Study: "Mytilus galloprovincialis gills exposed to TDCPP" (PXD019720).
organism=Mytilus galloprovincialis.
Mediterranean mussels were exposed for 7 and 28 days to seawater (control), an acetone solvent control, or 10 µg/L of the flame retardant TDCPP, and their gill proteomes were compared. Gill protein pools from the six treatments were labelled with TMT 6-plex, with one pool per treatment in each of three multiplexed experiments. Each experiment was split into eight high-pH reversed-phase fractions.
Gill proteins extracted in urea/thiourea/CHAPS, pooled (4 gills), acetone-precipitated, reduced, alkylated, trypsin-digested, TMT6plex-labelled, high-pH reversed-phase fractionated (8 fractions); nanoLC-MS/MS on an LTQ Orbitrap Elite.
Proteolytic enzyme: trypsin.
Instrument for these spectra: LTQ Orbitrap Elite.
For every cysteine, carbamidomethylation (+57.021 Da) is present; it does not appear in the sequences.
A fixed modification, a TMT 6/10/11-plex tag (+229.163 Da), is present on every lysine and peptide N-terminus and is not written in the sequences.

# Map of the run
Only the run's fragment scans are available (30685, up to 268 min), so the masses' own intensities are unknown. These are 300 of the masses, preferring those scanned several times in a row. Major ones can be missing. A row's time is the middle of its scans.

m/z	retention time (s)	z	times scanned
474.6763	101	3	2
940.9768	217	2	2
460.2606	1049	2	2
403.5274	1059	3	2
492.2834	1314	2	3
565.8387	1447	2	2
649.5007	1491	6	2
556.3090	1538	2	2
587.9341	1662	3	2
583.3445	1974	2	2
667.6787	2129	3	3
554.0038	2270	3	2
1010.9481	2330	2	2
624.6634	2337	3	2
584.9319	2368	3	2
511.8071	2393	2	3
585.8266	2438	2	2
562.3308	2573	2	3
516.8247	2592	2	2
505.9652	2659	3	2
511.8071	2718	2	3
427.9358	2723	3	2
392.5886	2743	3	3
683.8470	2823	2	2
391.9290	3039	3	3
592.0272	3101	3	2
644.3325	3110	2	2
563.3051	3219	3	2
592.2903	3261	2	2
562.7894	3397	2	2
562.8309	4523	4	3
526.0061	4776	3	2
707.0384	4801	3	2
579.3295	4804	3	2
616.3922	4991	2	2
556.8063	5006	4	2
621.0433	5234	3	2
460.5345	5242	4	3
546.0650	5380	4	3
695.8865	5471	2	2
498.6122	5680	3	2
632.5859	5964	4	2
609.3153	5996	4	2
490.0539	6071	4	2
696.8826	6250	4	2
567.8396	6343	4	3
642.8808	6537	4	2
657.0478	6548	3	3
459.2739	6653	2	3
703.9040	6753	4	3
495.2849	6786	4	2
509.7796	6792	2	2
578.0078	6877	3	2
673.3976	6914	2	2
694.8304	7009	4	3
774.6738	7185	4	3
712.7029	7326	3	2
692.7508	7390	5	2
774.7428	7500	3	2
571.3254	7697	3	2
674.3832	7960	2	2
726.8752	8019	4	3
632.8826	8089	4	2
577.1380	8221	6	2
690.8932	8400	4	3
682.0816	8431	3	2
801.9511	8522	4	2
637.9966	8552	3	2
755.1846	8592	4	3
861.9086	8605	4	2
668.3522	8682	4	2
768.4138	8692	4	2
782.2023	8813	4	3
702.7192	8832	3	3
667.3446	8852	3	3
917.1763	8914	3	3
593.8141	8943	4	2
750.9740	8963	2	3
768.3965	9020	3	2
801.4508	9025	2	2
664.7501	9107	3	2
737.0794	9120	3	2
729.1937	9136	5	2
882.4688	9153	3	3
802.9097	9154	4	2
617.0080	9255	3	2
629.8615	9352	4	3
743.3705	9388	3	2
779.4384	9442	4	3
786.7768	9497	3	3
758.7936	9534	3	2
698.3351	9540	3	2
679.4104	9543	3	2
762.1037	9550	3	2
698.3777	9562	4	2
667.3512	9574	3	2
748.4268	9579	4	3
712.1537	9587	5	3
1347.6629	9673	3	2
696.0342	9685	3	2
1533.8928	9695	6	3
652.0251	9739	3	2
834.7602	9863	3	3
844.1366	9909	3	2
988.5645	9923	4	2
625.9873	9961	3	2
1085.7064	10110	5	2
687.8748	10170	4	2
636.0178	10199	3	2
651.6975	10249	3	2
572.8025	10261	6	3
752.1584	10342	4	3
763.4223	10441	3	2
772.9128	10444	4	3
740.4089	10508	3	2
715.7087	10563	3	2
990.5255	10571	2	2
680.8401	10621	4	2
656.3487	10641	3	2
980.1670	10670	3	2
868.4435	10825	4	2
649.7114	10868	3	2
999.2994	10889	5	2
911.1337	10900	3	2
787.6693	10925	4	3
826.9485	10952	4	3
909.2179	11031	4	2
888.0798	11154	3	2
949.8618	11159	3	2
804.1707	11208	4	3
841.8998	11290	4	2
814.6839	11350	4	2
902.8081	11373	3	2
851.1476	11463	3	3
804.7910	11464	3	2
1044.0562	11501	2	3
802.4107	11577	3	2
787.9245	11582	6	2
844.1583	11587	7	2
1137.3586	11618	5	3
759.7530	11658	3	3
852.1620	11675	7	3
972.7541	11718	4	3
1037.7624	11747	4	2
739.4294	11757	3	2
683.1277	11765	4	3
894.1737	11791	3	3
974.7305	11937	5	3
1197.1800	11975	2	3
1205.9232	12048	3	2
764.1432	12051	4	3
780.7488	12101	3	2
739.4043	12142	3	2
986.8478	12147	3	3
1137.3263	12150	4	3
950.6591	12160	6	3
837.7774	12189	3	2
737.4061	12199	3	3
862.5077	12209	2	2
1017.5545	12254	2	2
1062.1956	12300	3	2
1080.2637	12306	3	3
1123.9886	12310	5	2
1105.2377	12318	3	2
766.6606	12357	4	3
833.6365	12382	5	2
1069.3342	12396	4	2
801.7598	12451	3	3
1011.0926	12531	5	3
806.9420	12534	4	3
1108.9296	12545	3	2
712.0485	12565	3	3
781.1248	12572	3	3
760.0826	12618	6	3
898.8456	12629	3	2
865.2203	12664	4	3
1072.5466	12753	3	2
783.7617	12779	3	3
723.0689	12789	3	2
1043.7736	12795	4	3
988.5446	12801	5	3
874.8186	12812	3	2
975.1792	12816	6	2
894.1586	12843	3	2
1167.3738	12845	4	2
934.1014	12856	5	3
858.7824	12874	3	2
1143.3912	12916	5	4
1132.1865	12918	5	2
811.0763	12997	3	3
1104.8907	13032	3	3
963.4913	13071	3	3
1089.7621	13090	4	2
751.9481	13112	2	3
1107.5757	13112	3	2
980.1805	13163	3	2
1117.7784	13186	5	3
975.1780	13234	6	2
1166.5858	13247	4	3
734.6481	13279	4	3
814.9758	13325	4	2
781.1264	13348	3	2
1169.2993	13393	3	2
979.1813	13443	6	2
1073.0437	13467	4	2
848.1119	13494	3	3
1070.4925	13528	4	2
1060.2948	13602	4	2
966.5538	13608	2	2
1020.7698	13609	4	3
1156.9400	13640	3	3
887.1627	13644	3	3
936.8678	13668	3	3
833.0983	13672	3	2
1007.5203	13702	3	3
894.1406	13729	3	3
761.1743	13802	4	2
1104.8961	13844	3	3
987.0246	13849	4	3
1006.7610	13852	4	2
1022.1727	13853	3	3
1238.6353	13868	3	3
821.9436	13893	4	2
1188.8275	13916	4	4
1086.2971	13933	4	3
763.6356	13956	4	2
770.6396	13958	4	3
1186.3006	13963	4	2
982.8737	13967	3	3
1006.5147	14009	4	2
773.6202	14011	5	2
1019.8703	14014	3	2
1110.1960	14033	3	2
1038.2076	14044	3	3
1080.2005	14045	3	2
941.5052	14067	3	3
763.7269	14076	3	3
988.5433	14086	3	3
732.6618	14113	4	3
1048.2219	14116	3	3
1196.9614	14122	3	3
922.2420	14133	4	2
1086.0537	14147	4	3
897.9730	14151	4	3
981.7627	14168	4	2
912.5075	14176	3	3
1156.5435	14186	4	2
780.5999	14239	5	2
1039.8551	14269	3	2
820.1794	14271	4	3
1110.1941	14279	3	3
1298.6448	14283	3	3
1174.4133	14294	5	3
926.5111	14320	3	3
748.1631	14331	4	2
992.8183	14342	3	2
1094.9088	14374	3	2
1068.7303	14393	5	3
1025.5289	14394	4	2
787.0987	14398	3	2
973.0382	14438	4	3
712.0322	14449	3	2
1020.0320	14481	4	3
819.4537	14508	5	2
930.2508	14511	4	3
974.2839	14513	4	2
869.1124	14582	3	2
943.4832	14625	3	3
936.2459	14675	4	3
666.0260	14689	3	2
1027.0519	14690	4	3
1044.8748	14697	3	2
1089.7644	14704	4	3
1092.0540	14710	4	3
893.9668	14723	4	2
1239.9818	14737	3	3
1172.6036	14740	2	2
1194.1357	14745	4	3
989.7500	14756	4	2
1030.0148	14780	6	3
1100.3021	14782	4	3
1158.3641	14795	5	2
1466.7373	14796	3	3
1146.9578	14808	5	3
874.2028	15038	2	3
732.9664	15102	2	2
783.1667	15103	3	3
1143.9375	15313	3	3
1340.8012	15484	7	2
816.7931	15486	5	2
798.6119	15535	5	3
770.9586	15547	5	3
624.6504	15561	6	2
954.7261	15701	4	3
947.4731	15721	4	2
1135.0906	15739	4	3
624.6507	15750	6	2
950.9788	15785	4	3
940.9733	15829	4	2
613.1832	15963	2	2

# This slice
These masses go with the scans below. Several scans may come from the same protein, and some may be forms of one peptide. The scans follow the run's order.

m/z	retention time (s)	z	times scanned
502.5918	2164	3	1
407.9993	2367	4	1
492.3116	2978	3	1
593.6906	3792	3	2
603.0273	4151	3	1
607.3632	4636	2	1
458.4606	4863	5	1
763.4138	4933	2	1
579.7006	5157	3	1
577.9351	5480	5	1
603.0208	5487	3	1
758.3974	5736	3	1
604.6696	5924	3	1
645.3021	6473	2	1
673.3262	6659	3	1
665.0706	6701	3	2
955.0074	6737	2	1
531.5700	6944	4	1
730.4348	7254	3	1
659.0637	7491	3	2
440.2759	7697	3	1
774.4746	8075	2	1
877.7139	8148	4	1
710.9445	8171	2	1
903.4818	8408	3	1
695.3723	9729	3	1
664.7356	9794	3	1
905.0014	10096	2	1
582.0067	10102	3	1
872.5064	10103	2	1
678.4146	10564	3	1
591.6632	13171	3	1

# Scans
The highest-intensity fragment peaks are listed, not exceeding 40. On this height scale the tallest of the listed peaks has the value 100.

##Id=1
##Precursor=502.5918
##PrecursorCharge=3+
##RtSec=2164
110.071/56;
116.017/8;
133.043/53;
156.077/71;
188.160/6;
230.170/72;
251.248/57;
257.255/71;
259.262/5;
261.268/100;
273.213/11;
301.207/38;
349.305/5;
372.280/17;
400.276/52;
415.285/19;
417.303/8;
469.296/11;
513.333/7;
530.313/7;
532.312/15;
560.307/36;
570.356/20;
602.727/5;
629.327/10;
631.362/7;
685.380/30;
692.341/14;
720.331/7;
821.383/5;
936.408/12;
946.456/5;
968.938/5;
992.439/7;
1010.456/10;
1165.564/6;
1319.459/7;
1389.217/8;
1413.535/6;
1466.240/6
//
Candidate peptides: {"AVCCTDGKH": 0.99}
Interpreted peaks: 230.17: intact tag; 156.08: y1+; 110.07: imm H; 133.04: imm C(cam); 400.28: b2+; 301.21: b1+; 560.31: b3+; 685.38: y4+; 570.36: y3+; 415.29: internal GK; 372.28: a2+; 532.31: a3+; 692.34: a4+; 936.41: b6+; 273.21: a1+; 513.33: y2+; 720.33: b4+; 530.31: internal DGK; 631.36: internal TDGK; 946.46: y6+; 821.38: b5+

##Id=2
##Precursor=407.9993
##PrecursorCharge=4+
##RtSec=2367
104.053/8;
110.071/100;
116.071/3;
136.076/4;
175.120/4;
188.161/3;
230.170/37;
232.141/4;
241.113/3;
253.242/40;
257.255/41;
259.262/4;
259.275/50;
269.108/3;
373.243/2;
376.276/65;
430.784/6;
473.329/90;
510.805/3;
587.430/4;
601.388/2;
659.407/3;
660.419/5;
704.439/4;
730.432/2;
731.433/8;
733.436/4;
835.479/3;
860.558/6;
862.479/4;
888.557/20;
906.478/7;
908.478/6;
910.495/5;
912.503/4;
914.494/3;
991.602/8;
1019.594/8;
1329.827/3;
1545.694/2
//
Candidate peptides: {"KATEMHPK": 0.99}
Interpreted peaks: 110.07: imm H; 473.33: y2+; 376.28: y1+; 230.17: intact tag; 888.56: b4+; 991.60: a5+; 1019.59: b5+; 104.05: imm M; 860.56: a4+; 587.43: b1+; 269.11: internal MH; 241.11: internal MH-CO

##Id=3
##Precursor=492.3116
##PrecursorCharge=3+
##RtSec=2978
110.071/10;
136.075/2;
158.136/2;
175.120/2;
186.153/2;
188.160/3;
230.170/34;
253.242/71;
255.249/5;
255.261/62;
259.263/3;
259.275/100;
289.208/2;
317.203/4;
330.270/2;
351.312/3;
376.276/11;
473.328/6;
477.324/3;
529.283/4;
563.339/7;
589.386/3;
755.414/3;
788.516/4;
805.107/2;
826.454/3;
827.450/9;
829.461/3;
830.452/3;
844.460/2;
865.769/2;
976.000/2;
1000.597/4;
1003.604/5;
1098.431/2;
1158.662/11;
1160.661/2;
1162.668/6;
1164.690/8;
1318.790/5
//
Candidate peptides: {"SPDKNVK": 0.70}
Interpreted peaks: 230.17: intact tag; 376.28: y1+; 317.20: b1+; 529.28: b3+; 589.39: y3+; 289.21: a1+

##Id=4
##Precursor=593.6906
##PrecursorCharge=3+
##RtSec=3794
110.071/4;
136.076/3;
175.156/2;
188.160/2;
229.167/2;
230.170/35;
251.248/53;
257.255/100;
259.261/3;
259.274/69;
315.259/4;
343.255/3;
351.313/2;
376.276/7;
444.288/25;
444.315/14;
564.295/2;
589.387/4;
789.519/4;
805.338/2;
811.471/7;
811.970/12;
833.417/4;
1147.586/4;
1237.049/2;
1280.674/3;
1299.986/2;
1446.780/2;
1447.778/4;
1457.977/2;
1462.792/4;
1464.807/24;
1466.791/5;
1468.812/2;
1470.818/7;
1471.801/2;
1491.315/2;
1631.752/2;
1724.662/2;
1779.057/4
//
Candidate peptides: {"LSNSSDKNVK": 0.70}
Interpreted peaks: 230.17: intact tag; 376.28: y1+; 315.26: a1+; 833.42: b6+; 1779.06: p+; 589.39: y3+; 343.26: b1+

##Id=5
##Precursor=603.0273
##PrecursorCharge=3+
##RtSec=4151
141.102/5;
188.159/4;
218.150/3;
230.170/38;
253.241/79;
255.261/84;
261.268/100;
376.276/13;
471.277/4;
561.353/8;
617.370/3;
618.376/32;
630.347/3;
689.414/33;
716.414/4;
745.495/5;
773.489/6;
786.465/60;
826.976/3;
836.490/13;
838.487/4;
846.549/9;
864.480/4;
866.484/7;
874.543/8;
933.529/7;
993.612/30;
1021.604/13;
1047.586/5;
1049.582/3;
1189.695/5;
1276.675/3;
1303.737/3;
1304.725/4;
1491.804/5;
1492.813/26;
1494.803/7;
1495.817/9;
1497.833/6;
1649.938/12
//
Candidate peptides: {"GKETFPAGGQK": 0.99}
Interpreted peaks: 786.47: y6+; 230.17: intact tag; 689.41: y5+; 618.38: y4+; 993.61: a5+; 1021.60: b5+; 376.28: y1+; 846.55: a4+; 561.35: y3+; 874.54: b4+; 933.53: y7+; 773.49: b3+; 745.50: a3+; 1189.70: b7+; 1303.74: b9+

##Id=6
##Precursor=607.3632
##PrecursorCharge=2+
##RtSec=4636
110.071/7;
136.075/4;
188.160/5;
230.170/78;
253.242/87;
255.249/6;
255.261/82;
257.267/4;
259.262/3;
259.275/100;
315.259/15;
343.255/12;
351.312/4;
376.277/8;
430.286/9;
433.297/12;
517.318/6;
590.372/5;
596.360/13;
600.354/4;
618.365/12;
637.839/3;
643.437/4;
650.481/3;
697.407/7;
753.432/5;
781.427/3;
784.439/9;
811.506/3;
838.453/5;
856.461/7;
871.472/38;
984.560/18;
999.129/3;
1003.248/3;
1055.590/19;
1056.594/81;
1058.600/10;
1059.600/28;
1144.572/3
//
Candidate peptides: {"ISSTYGK": 0.99}
Interpreted peaks: 230.17: intact tag; 871.47: y6+; 315.26: a1+; 596.36: y3+; 433.30: y2+; 343.26: b1+; 618.37: b4+; 784.44: y5+; 430.29: b2+; 376.28: y1+; 697.41: y4+; 517.32: b3+; 838.45: b6+; 753.43: a5+; 590.37: a4+; 600.35: b4-H2O+; 136.08: imm Y; 781.43: b5+

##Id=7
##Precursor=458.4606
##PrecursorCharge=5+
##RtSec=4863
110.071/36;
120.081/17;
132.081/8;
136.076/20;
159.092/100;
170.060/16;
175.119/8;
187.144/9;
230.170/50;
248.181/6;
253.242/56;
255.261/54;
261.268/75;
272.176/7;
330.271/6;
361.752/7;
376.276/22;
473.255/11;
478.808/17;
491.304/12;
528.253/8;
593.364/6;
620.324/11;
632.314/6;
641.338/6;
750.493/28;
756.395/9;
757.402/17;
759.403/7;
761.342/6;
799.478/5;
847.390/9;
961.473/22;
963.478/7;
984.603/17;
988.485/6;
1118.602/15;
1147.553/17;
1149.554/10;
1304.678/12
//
Candidate peptides: {"KYPHWLDENRDK": 0.90}
Interpreted peaks: 159.09: imm W; 230.17: intact tag; 110.07: imm H; 750.49: b2+; 376.28: y1+; 136.08: imm Y; 984.60: b4+; 1118.60: y7+; 1304.68: y8+; 491.30: y2+; 988.49: y6-NH3+

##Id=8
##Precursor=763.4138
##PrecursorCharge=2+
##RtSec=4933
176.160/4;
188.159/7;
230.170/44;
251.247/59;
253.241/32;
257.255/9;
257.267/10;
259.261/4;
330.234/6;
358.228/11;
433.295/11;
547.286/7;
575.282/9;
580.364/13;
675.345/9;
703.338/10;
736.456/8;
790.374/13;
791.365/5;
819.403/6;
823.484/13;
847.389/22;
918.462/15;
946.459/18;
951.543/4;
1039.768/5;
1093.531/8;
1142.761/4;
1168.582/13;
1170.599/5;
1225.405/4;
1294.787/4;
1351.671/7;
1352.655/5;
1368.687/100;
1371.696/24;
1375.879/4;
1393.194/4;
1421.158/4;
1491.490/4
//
Candidate peptides: {"QGCQSGVFGK": 0.99}
Interpreted peaks: 230.17: intact tag; 847.39: b6+; 946.46: b7+; 918.46: a7+; 790.37: b5+; 580.36: y3+; 823.48: y6+; 1168.58: y9+; 433.30: y2+; 358.23: b1+; 703.34: b4+; 575.28: b3+; 675.35: a4+; 736.46: y5+; 1093.53: b8+; 547.29: a3+; 330.23: a1+; 951.54: y7+

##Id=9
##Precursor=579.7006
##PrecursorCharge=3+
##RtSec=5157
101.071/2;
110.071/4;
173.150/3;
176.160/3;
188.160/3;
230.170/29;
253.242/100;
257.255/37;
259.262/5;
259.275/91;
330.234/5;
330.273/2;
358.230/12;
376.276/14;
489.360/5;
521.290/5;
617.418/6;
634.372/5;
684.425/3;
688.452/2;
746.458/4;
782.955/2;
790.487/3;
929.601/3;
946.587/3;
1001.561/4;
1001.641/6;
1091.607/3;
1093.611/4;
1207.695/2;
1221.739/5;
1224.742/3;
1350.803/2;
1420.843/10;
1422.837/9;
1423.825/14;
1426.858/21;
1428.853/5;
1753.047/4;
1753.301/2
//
Candidate peptides: {"QYIKEQIK": 0.90}
Interpreted peaks: 230.17: intact tag; 376.28: y1+; 358.23: b1+; 617.42: y3+; 634.37: b3+; 330.23: a1+; 521.29: b2+; 489.36: y2+; 746.46: y4+; 101.07: imm Q

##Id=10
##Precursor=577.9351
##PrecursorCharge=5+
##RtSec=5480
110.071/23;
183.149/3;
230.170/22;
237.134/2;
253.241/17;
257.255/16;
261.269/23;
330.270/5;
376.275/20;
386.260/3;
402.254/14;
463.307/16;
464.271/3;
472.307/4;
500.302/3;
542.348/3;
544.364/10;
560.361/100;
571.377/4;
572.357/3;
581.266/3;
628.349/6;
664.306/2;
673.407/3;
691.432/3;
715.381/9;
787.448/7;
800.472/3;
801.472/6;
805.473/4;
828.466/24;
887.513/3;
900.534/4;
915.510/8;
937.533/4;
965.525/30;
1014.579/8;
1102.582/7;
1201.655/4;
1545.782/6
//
Candidate peptides: {"ATPESLHHVQTDVKNPLPSK": 0.99}
Interpreted peaks: 560.36: y3+; 965.53: b7+; 828.47: b6+; 110.07: imm H; 230.17: intact tag; 376.28: y1+; 463.31: y2+; 402.25: b2+; 715.38: b5+; 1102.58: b8+; 628.35: b4+; 1545.78: b12+; 472.31: internal KN; 937.53: a7+; 1201.66: b9+; 571.38: internal VKN; 673.41: internal TDVK; 572.36: internal DVK; 542.35: y3-H2O+; 800.47: a6+; 237.13: internal HV

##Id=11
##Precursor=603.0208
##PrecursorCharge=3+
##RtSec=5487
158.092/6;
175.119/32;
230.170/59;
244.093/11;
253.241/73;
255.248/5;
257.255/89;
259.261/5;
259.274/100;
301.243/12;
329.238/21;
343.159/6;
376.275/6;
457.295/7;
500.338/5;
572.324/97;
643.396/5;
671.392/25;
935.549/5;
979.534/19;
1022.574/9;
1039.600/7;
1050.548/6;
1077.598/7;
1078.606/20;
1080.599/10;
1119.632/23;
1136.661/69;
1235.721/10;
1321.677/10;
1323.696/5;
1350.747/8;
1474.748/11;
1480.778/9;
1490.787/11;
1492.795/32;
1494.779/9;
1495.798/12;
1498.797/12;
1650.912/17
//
Candidate peptides: {"VQDVPSGKSYLR": 0.99}
Interpreted peaks: 572.32: b3+; 1136.66: y8+; 230.17: intact tag; 175.12: y1+; 671.39: b4+; 1119.63: y8-NH3+; 329.24: b1+; 301.24: a1+; 1235.72: y9+; 1022.57: y7-NH3+; 1350.75: y10+; 457.30: b2+; 1039.60: y7+; 158.09: y1-NH3+; 343.16: internal QDV; 643.40: a4+; 935.55: y6-NH3+

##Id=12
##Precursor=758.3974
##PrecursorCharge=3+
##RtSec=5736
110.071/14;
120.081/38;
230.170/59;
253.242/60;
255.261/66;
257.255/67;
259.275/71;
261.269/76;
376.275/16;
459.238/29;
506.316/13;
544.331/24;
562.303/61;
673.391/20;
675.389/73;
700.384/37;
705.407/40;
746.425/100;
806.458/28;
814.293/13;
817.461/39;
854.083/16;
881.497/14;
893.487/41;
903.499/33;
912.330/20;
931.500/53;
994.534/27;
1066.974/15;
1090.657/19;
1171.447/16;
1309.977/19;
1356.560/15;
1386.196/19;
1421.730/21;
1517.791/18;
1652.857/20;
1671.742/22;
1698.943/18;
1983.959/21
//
Candidate peptides: {"STGSLAANFNSTSTSNQK": 0.99}
Interpreted peaks: 746.43: b6+; 675.39: b5+; 562.30: b4+; 230.17: intact tag; 931.50: b8+; 893.49: y6+; 705.41: y4+; 817.46: b7+; 120.08: imm F; 806.46: y5+; 994.53: y7+; 376.28: y1+

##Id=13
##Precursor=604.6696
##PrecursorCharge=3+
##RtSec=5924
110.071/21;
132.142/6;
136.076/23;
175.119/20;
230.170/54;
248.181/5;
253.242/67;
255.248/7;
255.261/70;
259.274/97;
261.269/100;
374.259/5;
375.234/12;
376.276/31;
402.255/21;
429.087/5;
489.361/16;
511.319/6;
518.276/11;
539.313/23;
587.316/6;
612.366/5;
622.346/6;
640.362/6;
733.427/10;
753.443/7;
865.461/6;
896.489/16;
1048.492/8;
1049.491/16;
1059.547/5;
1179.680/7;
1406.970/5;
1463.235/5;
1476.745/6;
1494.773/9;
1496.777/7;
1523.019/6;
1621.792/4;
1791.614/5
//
Candidate peptides: {"TAHTLYYEDLK": 0.99}
Interpreted peaks: 230.17: intact tag; 376.28: y1+; 539.31: b3+; 136.08: imm Y; 110.07: imm H; 402.26: b2+; 489.36: y2+; 896.49: y5+; 733.43: y4+; 753.44: b5+; 640.36: b4+; 511.32: a3+; 622.35: b4-H2O+; 1059.55: y6+; 612.37: a4+; 374.26: a2+

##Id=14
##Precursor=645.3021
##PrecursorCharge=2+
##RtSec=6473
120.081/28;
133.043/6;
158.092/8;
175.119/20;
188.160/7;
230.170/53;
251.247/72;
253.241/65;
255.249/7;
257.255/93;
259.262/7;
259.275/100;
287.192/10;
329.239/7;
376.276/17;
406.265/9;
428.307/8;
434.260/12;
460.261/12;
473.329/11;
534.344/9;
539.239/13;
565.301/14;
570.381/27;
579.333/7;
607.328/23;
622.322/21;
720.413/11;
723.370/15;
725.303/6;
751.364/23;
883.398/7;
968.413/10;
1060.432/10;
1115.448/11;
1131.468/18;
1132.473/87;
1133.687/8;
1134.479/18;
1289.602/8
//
Candidate peptides: {"GFMGECGFR": 0.99}
Interpreted peaks: 230.17: intact tag; 120.08: imm F; 751.36: b5+; 622.32: b4+; 175.12: y1+; 723.37: a5+; 565.30: b3+; 539.24: y4+; 434.26: b2+; 968.41: b7+; 287.19: b1+; 406.27: a2+; 158.09: y1-NH3+; 1289.60: p+; 725.30: y6+; 133.04: imm C(cam)

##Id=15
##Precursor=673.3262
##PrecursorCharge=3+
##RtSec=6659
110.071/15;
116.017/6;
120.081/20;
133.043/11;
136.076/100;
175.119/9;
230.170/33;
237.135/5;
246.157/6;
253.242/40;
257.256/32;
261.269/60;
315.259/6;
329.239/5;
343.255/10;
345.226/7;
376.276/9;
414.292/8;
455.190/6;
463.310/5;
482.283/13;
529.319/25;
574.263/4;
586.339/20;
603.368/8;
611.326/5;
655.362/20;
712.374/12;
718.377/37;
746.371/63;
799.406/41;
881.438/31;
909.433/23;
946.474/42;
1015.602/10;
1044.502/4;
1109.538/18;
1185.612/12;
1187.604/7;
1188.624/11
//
Candidate peptides: {"IADGCYYFSTEHVAR": 0.99}
Interpreted peaks: 136.08: imm Y; 746.37: b5+; 946.47: y8+; 799.41: y7+; 718.38: a5+; 230.17: intact tag; 881.44: a6+; 529.32: b3+; 909.43: b6+; 586.34: b4+; 120.08: imm F; 1109.54: y9+; 110.07: imm H; 482.28: y4+; 712.37: y6+; 133.04: imm C(cam); 343.26: b1+; 175.12: y1+; 414.29: b2+; 345.23: y3+; 455.19: internal STEH; 246.16: y2+; 315.26: a1+; 237.14: internal HV; 611.33: y5+

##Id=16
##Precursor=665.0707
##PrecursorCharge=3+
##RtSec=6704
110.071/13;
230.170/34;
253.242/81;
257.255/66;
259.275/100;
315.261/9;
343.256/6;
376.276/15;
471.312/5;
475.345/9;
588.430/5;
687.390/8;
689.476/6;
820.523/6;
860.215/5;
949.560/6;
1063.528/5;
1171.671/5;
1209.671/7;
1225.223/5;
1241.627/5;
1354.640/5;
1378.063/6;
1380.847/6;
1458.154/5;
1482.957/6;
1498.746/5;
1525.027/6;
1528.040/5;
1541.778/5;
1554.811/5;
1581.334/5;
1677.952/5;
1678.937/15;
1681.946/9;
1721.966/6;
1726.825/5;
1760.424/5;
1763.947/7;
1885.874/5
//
Candidate peptides: {"LQTDKEMTIVK": 0.90}
Interpreted peaks: 230.17: intact tag; 376.28: y1+; 315.26: a1+; 475.35: y2+; 687.39: b4+; 689.48: y4+; 343.26: b1+; 820.52: y5+; 949.56: y6+; 588.43: y3+; 471.31: b2+

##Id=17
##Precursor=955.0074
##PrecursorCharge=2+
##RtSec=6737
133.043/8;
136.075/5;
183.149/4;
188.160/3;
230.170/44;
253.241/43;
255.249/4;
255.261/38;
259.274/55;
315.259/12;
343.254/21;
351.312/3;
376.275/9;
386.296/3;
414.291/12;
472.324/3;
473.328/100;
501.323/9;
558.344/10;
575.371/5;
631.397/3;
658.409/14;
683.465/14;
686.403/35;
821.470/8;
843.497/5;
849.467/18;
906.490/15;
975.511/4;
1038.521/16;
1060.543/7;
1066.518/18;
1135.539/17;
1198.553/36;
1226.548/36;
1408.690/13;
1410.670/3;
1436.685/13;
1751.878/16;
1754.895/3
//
Candidate peptides: {"LASGQYGCCPIPK": 0.99}
Interpreted peaks: 473.33: y2+; 230.17: intact tag; 1198.55: a9+; 1226.55: b9+; 686.40: b5+; 343.25: b1+; 849.47: b6+; 1066.52: b8+; 1038.52: a8+; 906.49: b7+; 658.41: a5+; 683.47: y4+; 1436.69: b11+; 1408.69: y10+; 414.29: b2+; 315.26: a1+; 558.34: b4+; 376.28: y1+; 501.32: b3+; 821.47: a6+; 133.04: imm C(cam); 1060.54: y7+; 136.08: imm Y; 843.50: y5+; 386.30: a2+

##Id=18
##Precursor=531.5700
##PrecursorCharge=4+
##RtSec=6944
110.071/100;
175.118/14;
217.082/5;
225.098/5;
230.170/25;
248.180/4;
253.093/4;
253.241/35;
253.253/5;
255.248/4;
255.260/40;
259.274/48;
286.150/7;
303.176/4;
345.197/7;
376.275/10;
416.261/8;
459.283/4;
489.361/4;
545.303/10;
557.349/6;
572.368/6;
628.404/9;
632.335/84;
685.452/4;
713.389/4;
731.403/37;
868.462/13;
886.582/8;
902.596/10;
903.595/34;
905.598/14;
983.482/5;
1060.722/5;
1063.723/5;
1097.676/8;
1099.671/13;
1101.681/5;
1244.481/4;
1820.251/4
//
Candidate peptides: {"DKLLLVDHVSEIQR": 0.99}
Interpreted peaks: 110.07: imm H; 632.34: y5+; 731.40: y6+; 230.17: intact tag; 175.12: y1+; 868.46: y7+; 545.30: y4+; 628.40: b7++; 416.26: y3+; 286.15: y2-NH3+; 345.20: b1+; 217.08: internal SE; 983.48: y8+; 225.10: internal DH-CO; 713.39: y6-H2O+; 253.09: internal DH; 303.18: y2+

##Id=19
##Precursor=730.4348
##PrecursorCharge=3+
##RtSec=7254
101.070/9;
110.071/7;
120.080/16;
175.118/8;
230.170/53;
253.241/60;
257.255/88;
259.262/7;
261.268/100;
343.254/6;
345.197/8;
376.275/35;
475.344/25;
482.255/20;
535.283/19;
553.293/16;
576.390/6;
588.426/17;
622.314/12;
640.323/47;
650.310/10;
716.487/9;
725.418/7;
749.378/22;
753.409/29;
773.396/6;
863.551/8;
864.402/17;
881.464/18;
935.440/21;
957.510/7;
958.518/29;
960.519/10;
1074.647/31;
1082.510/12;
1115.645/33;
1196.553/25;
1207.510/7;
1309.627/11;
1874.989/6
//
Candidate peptides: {"LNKEGDPNFQIVK": 0.99}
Interpreted peaks: 230.17: intact tag; 376.28: y1+; 1115.65: b6+; 1074.65: y7+; 475.34: y2+; 588.43: y3+; 120.08: imm F; 716.49: y4+; 101.07: imm Q; 863.55: y5+; 343.25: b1+
Probably co-isolated: DHASIQINFADVDTTTGR (3+, m/z 730.70): 175.12: y1+; 482.26: b2+; 535.28: y5+; 553.29: b3+; 640.32: b4+; 650.31: y6+; 749.38: y7+; 753.41: b5+; 864.40: y8+; 881.46: b6+; 935.44: y9+; 1082.51: y10+; 1196.55: y11+

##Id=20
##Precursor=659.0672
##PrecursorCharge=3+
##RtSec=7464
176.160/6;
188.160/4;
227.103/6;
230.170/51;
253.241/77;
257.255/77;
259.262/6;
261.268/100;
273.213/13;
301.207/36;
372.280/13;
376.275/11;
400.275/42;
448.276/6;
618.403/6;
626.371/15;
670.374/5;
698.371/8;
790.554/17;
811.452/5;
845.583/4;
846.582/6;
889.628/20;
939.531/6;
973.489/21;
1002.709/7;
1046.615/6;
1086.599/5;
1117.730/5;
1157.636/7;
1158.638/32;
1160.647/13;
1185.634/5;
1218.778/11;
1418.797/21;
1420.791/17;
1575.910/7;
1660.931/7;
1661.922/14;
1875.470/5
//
Candidate peptides: {"AVPEMTDIVGKK": 0.99}
Interpreted peaks: 230.17: intact tag; 400.28: b2+; 301.21: b1+; 973.49: b7+; 889.63: y4+; 790.55: y3+; 626.37: b4+; 273.21: a1+; 372.28: a2+; 1218.78: y7+; 376.28: y1+; 1002.71: y5+; 1157.64: a9+; 1575.91: y10+; 1117.73: y6+; 1185.63: b9+

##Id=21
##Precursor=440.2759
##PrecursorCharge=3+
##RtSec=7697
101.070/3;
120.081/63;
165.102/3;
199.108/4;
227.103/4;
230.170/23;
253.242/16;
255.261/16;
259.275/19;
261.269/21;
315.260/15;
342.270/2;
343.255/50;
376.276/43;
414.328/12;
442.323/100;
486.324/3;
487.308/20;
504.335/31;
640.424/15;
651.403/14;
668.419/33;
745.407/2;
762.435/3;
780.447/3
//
Candidate peptides: {"LVPEFQK": 0.99}
Interpreted peaks: 442.32: b2+; 120.08: imm F; 343.26: b1+; 376.28: y1+; 668.42: b4+; 504.34: y2+; 230.17: intact tag; 487.31: y2-NH3+; 640.42: a4+; 315.26: a1+; 651.40: y3+; 414.33: a2+; 199.11: internal PE-CO; 227.10: internal PE; 762.44: y4-H2O+; 101.07: imm Q; 486.32: y2-H2O+; 780.45: y4+

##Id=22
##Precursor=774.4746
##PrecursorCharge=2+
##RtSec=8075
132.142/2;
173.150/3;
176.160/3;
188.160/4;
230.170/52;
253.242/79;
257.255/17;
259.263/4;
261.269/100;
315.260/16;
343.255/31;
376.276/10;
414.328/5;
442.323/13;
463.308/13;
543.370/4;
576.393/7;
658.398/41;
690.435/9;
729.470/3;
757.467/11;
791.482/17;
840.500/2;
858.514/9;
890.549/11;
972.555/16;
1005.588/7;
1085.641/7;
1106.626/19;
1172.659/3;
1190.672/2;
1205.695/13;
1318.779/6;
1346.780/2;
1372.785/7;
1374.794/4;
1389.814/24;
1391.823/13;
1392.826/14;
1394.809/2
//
Candidate peptides: {"LVTDVTNLSK": 0.99}
Interpreted peaks: 230.17: intact tag; 658.40: b4+; 343.26: b1+; 1106.63: y8+; 791.48: y5+; 972.56: b7+; 315.26: a1+; 442.32: b2+; 1205.70: y9+; 463.31: y2+; 757.47: b5+; 890.55: y6+; 376.28: y1+; 858.51: b6+; 690.44: y4+; 576.39: y3+; 1005.59: y7+; 1085.64: b8+; 414.33: a2+; 543.37: b3+; 729.47: a5+; 840.50: b6-H2O+

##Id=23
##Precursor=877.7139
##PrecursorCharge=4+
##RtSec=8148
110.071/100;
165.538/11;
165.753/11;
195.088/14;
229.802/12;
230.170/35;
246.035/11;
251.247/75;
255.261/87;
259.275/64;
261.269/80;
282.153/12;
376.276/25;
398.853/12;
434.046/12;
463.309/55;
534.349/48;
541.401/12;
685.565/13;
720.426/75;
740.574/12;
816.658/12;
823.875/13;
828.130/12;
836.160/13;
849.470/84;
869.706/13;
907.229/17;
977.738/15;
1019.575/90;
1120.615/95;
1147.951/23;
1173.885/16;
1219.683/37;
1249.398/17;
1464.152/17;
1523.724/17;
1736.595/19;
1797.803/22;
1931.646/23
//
Candidate peptides: {"SGNKFDETASLTEHGQQVTGIEWASK": 0.90}
Interpreted peaks: 110.07: imm H; 1120.62: y8+; 1019.58: y7+; 849.47: y5+; 720.43: y4+; 463.31: y2+; 534.35: y3+; 1219.68: y9+; 230.17: intact tag; 376.28: y1+; 195.09: internal HG

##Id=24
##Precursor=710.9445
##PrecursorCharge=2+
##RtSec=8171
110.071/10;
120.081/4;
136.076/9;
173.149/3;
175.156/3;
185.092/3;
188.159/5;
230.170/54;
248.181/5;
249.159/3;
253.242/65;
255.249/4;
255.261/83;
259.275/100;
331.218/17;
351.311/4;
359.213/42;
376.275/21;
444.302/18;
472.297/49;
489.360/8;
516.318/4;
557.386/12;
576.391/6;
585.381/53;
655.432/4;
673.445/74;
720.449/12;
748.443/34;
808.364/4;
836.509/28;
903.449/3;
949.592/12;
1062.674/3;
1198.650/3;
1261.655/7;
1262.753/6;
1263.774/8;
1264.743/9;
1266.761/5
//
Candidate peptides: {"EILYPSLK": 0.99}
Interpreted peaks: 673.45: y4+; 230.17: intact tag; 585.38: b3+; 472.30: b2+; 359.21: b1+; 748.44: b4+; 836.51: y5+; 376.28: y1+; 444.30: a2+; 331.22: a1+; 949.59: y6+; 720.45: a4+; 557.39: a3+; 136.08: imm Y; 489.36: y2+; 576.39: y3+; 655.43: y4-H2O+; 185.09: internal PS; 1062.67: y7+

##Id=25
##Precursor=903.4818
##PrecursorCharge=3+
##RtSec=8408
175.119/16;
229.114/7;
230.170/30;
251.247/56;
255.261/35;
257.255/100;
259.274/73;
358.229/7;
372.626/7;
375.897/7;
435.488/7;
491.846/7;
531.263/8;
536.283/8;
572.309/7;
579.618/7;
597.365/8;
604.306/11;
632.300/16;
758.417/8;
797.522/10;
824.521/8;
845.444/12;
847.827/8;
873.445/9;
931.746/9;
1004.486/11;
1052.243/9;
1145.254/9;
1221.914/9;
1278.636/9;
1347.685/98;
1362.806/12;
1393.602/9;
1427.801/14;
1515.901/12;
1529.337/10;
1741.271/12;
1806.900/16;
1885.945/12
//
Candidate peptides: {"GANCIGAMKPYLESENNIIR": 0.90}
Interpreted peaks: 1347.69: y11+; 230.17: intact tag; 632.30: b4+; 175.12: y1+; 845.44: y7+; 1004.49: b8+; 604.31: a4+; 873.45: b7+; 758.42: y6+; 358.23: b2+

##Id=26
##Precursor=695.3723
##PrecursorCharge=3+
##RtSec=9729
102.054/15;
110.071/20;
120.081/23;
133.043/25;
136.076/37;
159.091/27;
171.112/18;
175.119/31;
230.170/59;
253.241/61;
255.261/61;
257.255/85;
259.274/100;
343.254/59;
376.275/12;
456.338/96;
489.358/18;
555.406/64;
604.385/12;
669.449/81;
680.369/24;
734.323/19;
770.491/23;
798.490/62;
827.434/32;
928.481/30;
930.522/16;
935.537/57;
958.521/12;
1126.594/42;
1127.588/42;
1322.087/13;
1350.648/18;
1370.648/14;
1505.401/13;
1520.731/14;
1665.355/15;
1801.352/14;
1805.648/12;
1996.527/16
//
Candidate peptides: {"LLVNECPTTFYQTIR": 0.99}
Interpreted peaks: 456.34: b2+; 669.45: b4+; 555.41: b3+; 798.49: b5+; 230.17: intact tag; 343.25: b1+; 1127.59: y9+ isotope; 1126.59: y9+; 136.08: imm Y; 827.43: y6+; 175.12: y1+; 928.48: y7+; 133.04: imm C(cam); 680.37: y5+; 770.49: a5+; 120.08: imm F; 930.52: a6+; 102.05: imm E; 958.52: b6+

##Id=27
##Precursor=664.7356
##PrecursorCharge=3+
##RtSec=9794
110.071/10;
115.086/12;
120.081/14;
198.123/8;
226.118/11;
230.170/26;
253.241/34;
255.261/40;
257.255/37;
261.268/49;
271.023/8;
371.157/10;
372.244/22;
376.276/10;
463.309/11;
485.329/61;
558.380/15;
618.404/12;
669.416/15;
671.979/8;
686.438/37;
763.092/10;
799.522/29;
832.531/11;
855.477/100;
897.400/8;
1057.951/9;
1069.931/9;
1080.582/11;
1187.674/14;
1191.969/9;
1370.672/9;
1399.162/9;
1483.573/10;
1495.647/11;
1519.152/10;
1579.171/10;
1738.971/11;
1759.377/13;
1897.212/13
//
Candidate peptides: {"AALPSADPQLLGAIS[Dehydrated]K": 0.60}
Interpreted peaks: 855.48: b7+; 485.33: b3+; 686.44: y5+; 799.52: y6+; 230.17: intact tag; 372.24: b2+; 558.38: y3+; 669.42: b5+; 1080.58: b9+; 371.16: internal PSAD; 376.28: y1+

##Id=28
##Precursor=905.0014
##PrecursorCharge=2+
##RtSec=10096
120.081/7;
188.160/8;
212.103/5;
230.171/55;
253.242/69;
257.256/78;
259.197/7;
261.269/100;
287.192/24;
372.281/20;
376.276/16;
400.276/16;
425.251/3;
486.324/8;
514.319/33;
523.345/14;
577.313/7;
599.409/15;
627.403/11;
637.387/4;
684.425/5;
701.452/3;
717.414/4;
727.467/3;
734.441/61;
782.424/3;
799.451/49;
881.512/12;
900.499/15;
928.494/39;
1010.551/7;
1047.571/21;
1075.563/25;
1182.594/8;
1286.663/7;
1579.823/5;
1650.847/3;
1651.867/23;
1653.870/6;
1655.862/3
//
Candidate peptides: {"GINLGDEFPNFK": 0.99}
Interpreted peaks: 734.44: y4+; 230.17: intact tag; 799.45: b6+; 928.49: b7+; 514.32: b3+; 1075.56: b8+; 287.19: b1+; 1047.57: a8+; 372.28: a2+; 400.28: b2+; 376.28: y1+; 900.50: a7+; 599.41: a4+; 523.35: y2+; 881.51: y5+; 627.40: b4+; 486.32: a3+; 1182.59: y8+; 1286.66: b10+; 1010.55: y6+; 259.20: a1+; 120.08: imm F; 684.43: b5+; 212.10: internal PN; 637.39: y3+; 717.41: y4-NH3+; 782.42: b6-NH3+

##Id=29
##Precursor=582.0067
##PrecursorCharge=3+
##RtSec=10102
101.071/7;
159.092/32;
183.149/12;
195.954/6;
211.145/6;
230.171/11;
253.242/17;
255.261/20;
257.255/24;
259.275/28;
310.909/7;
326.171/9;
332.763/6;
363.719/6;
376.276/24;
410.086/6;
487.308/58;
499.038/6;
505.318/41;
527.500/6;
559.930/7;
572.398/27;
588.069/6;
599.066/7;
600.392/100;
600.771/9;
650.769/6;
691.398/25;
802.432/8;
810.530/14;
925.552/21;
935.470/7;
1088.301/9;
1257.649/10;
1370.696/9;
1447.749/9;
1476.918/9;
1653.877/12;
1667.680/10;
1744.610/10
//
Candidate peptides: {"GISLPLDQWEK": 0.99}
Interpreted peaks: 600.39: b4+; 487.31: b3+; 505.32: y2+; 159.09: imm W; 572.40: a4+; 691.40: y3+; 376.28: y1+; 925.55: b7+; 810.53: b6+; 183.15: internal LP-CO; 230.17: intact tag; 326.17: internal PLD; 802.43: y4-NH3+; 101.07: imm Q; 211.15: internal LP

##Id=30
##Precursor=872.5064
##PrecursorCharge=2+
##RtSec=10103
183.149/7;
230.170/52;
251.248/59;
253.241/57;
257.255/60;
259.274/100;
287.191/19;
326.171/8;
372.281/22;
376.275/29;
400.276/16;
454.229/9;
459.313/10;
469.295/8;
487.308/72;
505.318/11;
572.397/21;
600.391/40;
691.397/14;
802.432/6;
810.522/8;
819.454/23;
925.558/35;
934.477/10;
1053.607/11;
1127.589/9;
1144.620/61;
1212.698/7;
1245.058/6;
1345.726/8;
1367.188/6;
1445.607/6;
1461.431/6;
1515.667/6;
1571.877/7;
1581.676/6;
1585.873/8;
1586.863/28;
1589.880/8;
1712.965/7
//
The same neutral mass as scan 29, in a different charge state and at about the same time. The peaks in common include scan 29's b3+, b4+, b6+, b7+, y1+, y2+ and y3+.
Candidate peptides: {"GISLPLDQWEK": 0.99}
Interpreted peaks: 487.31: b3+; 1144.62: y7+; 230.17: intact tag; 600.39: b4+; 925.56: b7+; 376.28: y1+; 819.45: y4+; 372.28: a2+; 572.40: a4+; 287.19: b1+; 400.28: b2+; 691.40: y3+; 1053.61: b8+; 505.32: y2+; 459.31: a3+; 934.48: y5+; 454.23: internal PLDQ; 1127.59: y7-NH3+; 810.52: b6+; 326.17: internal PLD; 469.30: b3-H2O+; 802.43: y4-NH3+

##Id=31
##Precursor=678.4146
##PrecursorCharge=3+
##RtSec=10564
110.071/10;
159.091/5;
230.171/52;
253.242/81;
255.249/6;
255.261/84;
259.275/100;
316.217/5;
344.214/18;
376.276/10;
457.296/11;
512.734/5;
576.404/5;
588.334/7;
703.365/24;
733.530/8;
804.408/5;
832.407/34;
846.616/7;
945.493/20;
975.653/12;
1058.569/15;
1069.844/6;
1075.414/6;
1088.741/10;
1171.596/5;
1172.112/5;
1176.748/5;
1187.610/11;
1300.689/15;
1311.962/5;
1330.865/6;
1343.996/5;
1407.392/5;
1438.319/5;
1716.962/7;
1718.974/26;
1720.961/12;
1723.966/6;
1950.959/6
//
Candidate peptides: {"NLMDEIIELKK": 0.99}
Interpreted peaks: 230.17: intact tag; 832.41: b5+; 703.37: b4+; 945.49: b6+; 344.21: b1+; 1300.69: b9+; 1058.57: b7+; 975.65: y4+; 1187.61: b8+; 457.30: b2+; 376.28: y1+; 1088.74: y5+; 733.53: y2+; 846.62: y3+; 588.33: b3+; 1330.87: y7+; 316.22: a1+; 804.41: a5+

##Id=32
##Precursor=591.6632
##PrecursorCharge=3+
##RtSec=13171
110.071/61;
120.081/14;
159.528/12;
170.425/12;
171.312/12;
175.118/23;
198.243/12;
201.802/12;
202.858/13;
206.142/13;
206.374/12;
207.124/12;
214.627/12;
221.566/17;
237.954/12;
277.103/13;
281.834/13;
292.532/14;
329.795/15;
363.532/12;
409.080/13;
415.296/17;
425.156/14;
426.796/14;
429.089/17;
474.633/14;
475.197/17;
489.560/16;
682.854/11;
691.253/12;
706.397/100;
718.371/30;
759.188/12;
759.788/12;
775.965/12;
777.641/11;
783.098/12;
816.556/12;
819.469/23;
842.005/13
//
Candidate peptides: {"TLFDIVHDVLTDR": 0.90}
Interpreted peaks: 706.40: b4+; 110.07: imm H; 718.37: y6+; 819.47: b5+; 175.12: y1+; 120.08: imm F

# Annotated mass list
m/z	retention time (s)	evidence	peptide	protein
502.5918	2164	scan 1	AVCCTDGKH	Granulins domain-containing protein (A0A8B6EV71)
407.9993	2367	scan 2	KATEMHPK	Uncharacterized protein (A0A8B6DLG9)
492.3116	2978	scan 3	SPDKNVK (uncertain)	a variant or close relative of TIR domain-containing protein (A0A8B6FZ68), if the peptide is right
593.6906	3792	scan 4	LSNSSDKNVK (uncertain)	TIR domain-containing protein (A0A8B6FZ68), if the peptide is right
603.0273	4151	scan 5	GKETFPAGGQK	UV excision repair protein RAD23 (A0A8B6GTQ2)
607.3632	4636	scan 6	ISSTYGK	Uncharacterized protein (A0A8B6DLG9)
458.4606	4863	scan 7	KYPHWLDENRDK	Peroxin-19 (A0A8B6D3K4)
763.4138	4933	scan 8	QGCQSGVFGK	H-type lectin domain-containing protein (A0A8B6G3S5)
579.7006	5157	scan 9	QYIKEQIK	H-type lectin domain-containing protein (A0A8B6G3S5)
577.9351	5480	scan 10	ATPESLHHVQTDVKNPLPSK	Thymosin beta (A0A8B6DFA7)
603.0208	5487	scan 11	VQDVPSGKSYLR	Peroxiredoxin 6, 1-Cys peroxiredoxin (A0A8B6FA66)
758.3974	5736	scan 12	STGSLAANFNSTSTSNQK	Uncharacterized protein (A0A8B6DLG9)
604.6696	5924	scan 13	TAHTLYYEDLK	Sulfotransferase domain-containing protein (A0A8B6FJM3)
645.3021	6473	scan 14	GFMGECGFR	alanine transaminase (A0A8B6EIW3)
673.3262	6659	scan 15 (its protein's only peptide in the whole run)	IADGCYYFSTEHVAR	C-type lectin domain-containing protein (A0A8B6H771) (rests on one peptide)
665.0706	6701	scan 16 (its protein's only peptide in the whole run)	LQTDKEMTIVK	ESCRT-I complex subunit VPS37 (A0A8B6BI96) (rests on one peptide)
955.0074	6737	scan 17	LASGQYGCCPIPK	Granulins domain-containing protein (A0A8B6EV71)
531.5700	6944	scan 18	DKLLLVDHVSEIQR	Uncharacterized protein (A0A8B6DLG9)
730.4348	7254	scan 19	LNKEGDPNFQIVK	Dynein heavy chain, axonemal (A0A8B6G7V9)
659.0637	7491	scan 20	AVPEMTDIVGKK	Electron transfer flavoprotein subunit alpha (A0A8B6GN87)
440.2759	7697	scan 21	LVPEFQK	Peroxiredoxin 6, 1-Cys peroxiredoxin (A0A8B6FA66)
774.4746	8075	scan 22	LVTDVTNLSK	a variant or close relative of H-type lectin domain-containing protein (A0A8B6G3S5)
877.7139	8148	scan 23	SGNKFDETASLTEHGQQVTGIEWASK	Arp2/3 complex 41 kDa subunit (A0A8B6FA18)
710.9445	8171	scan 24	EILYPSLK	Peroxin-19 (A0A8B6D3K4)
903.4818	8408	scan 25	GANCIGAMKPYLESENNIIR	TIR domain-containing protein (A0A8B6FZ68)
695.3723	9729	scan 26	LLVNECPTTFYQTIR	TIR domain-containing protein (A0A8B6FZ68)
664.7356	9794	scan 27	AALPSADPQLLGAIS[Dehydrated]K (uncertain)	Thymosin beta (A0A8B6DFA7), if the peptide is right
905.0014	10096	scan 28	GINLGDEFPNFK	Peroxiredoxin 6, 1-Cys peroxiredoxin (A0A8B6FA66)
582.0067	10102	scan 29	GISLPLDQWEK	Transcriptional coactivator p15 (PC4) C-terminal domain-containing protein (A0A8B6C4L7)
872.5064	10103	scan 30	GISLPLDQWEK	Transcriptional coactivator p15 (PC4) C-terminal domain-containing protein (A0A8B6C4L7)
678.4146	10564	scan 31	NLMDEIIELKK	Uncharacterized protein (A0A8B6DLG9)
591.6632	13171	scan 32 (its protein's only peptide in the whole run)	TLFDIVHDVLTDR	Uncharacterized protein (A0A8B6DVE6) (rests on one peptide)

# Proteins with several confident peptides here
- Scans 1 and 17: 2 peptides of Granulins domain-containing protein (MGAL_10B073416, A0A8B6EV71). These scans cover residues 323-331 and 385-397 of its 1026 residues.
- Scans 2, 6, 12, 18 and 31: 5 peptides of Uncharacterized protein (MGAL_10B076897, A0A8B6DLG9). These scans cover residues 4-10, 62-79, 118-125, 185-195 and 445-458 of its 529 residues.
- Scans 7 and 24: 2 peptides of Peroxin-19 (MGAL_10B053591, A0A8B6D3K4). These scans cover residues 194-201 and 206-217 of its 304 residues.
- Scans 8, 9 and 22: 3 peptides of H-type lectin domain-containing protein (MGAL_10B047579, A0A8B6G3S5) or of its close relatives.
- Scans 11, 21 and 28: 3 peptides of Peroxiredoxin 6, 1-Cys peroxiredoxin (MGAL_10B004040, A0A8B6FA66). These scans cover residues 2-13, 63-69 and 211-222 of its 227 residues.
- Scans 25 and 26: 2 peptides of TIR domain-containing protein (MGAL_10B090429, A0A8B6FZ68). These scans cover residues 206-225 and 658-672 of its 726 residues. Scans 3 and 4 may belong here too.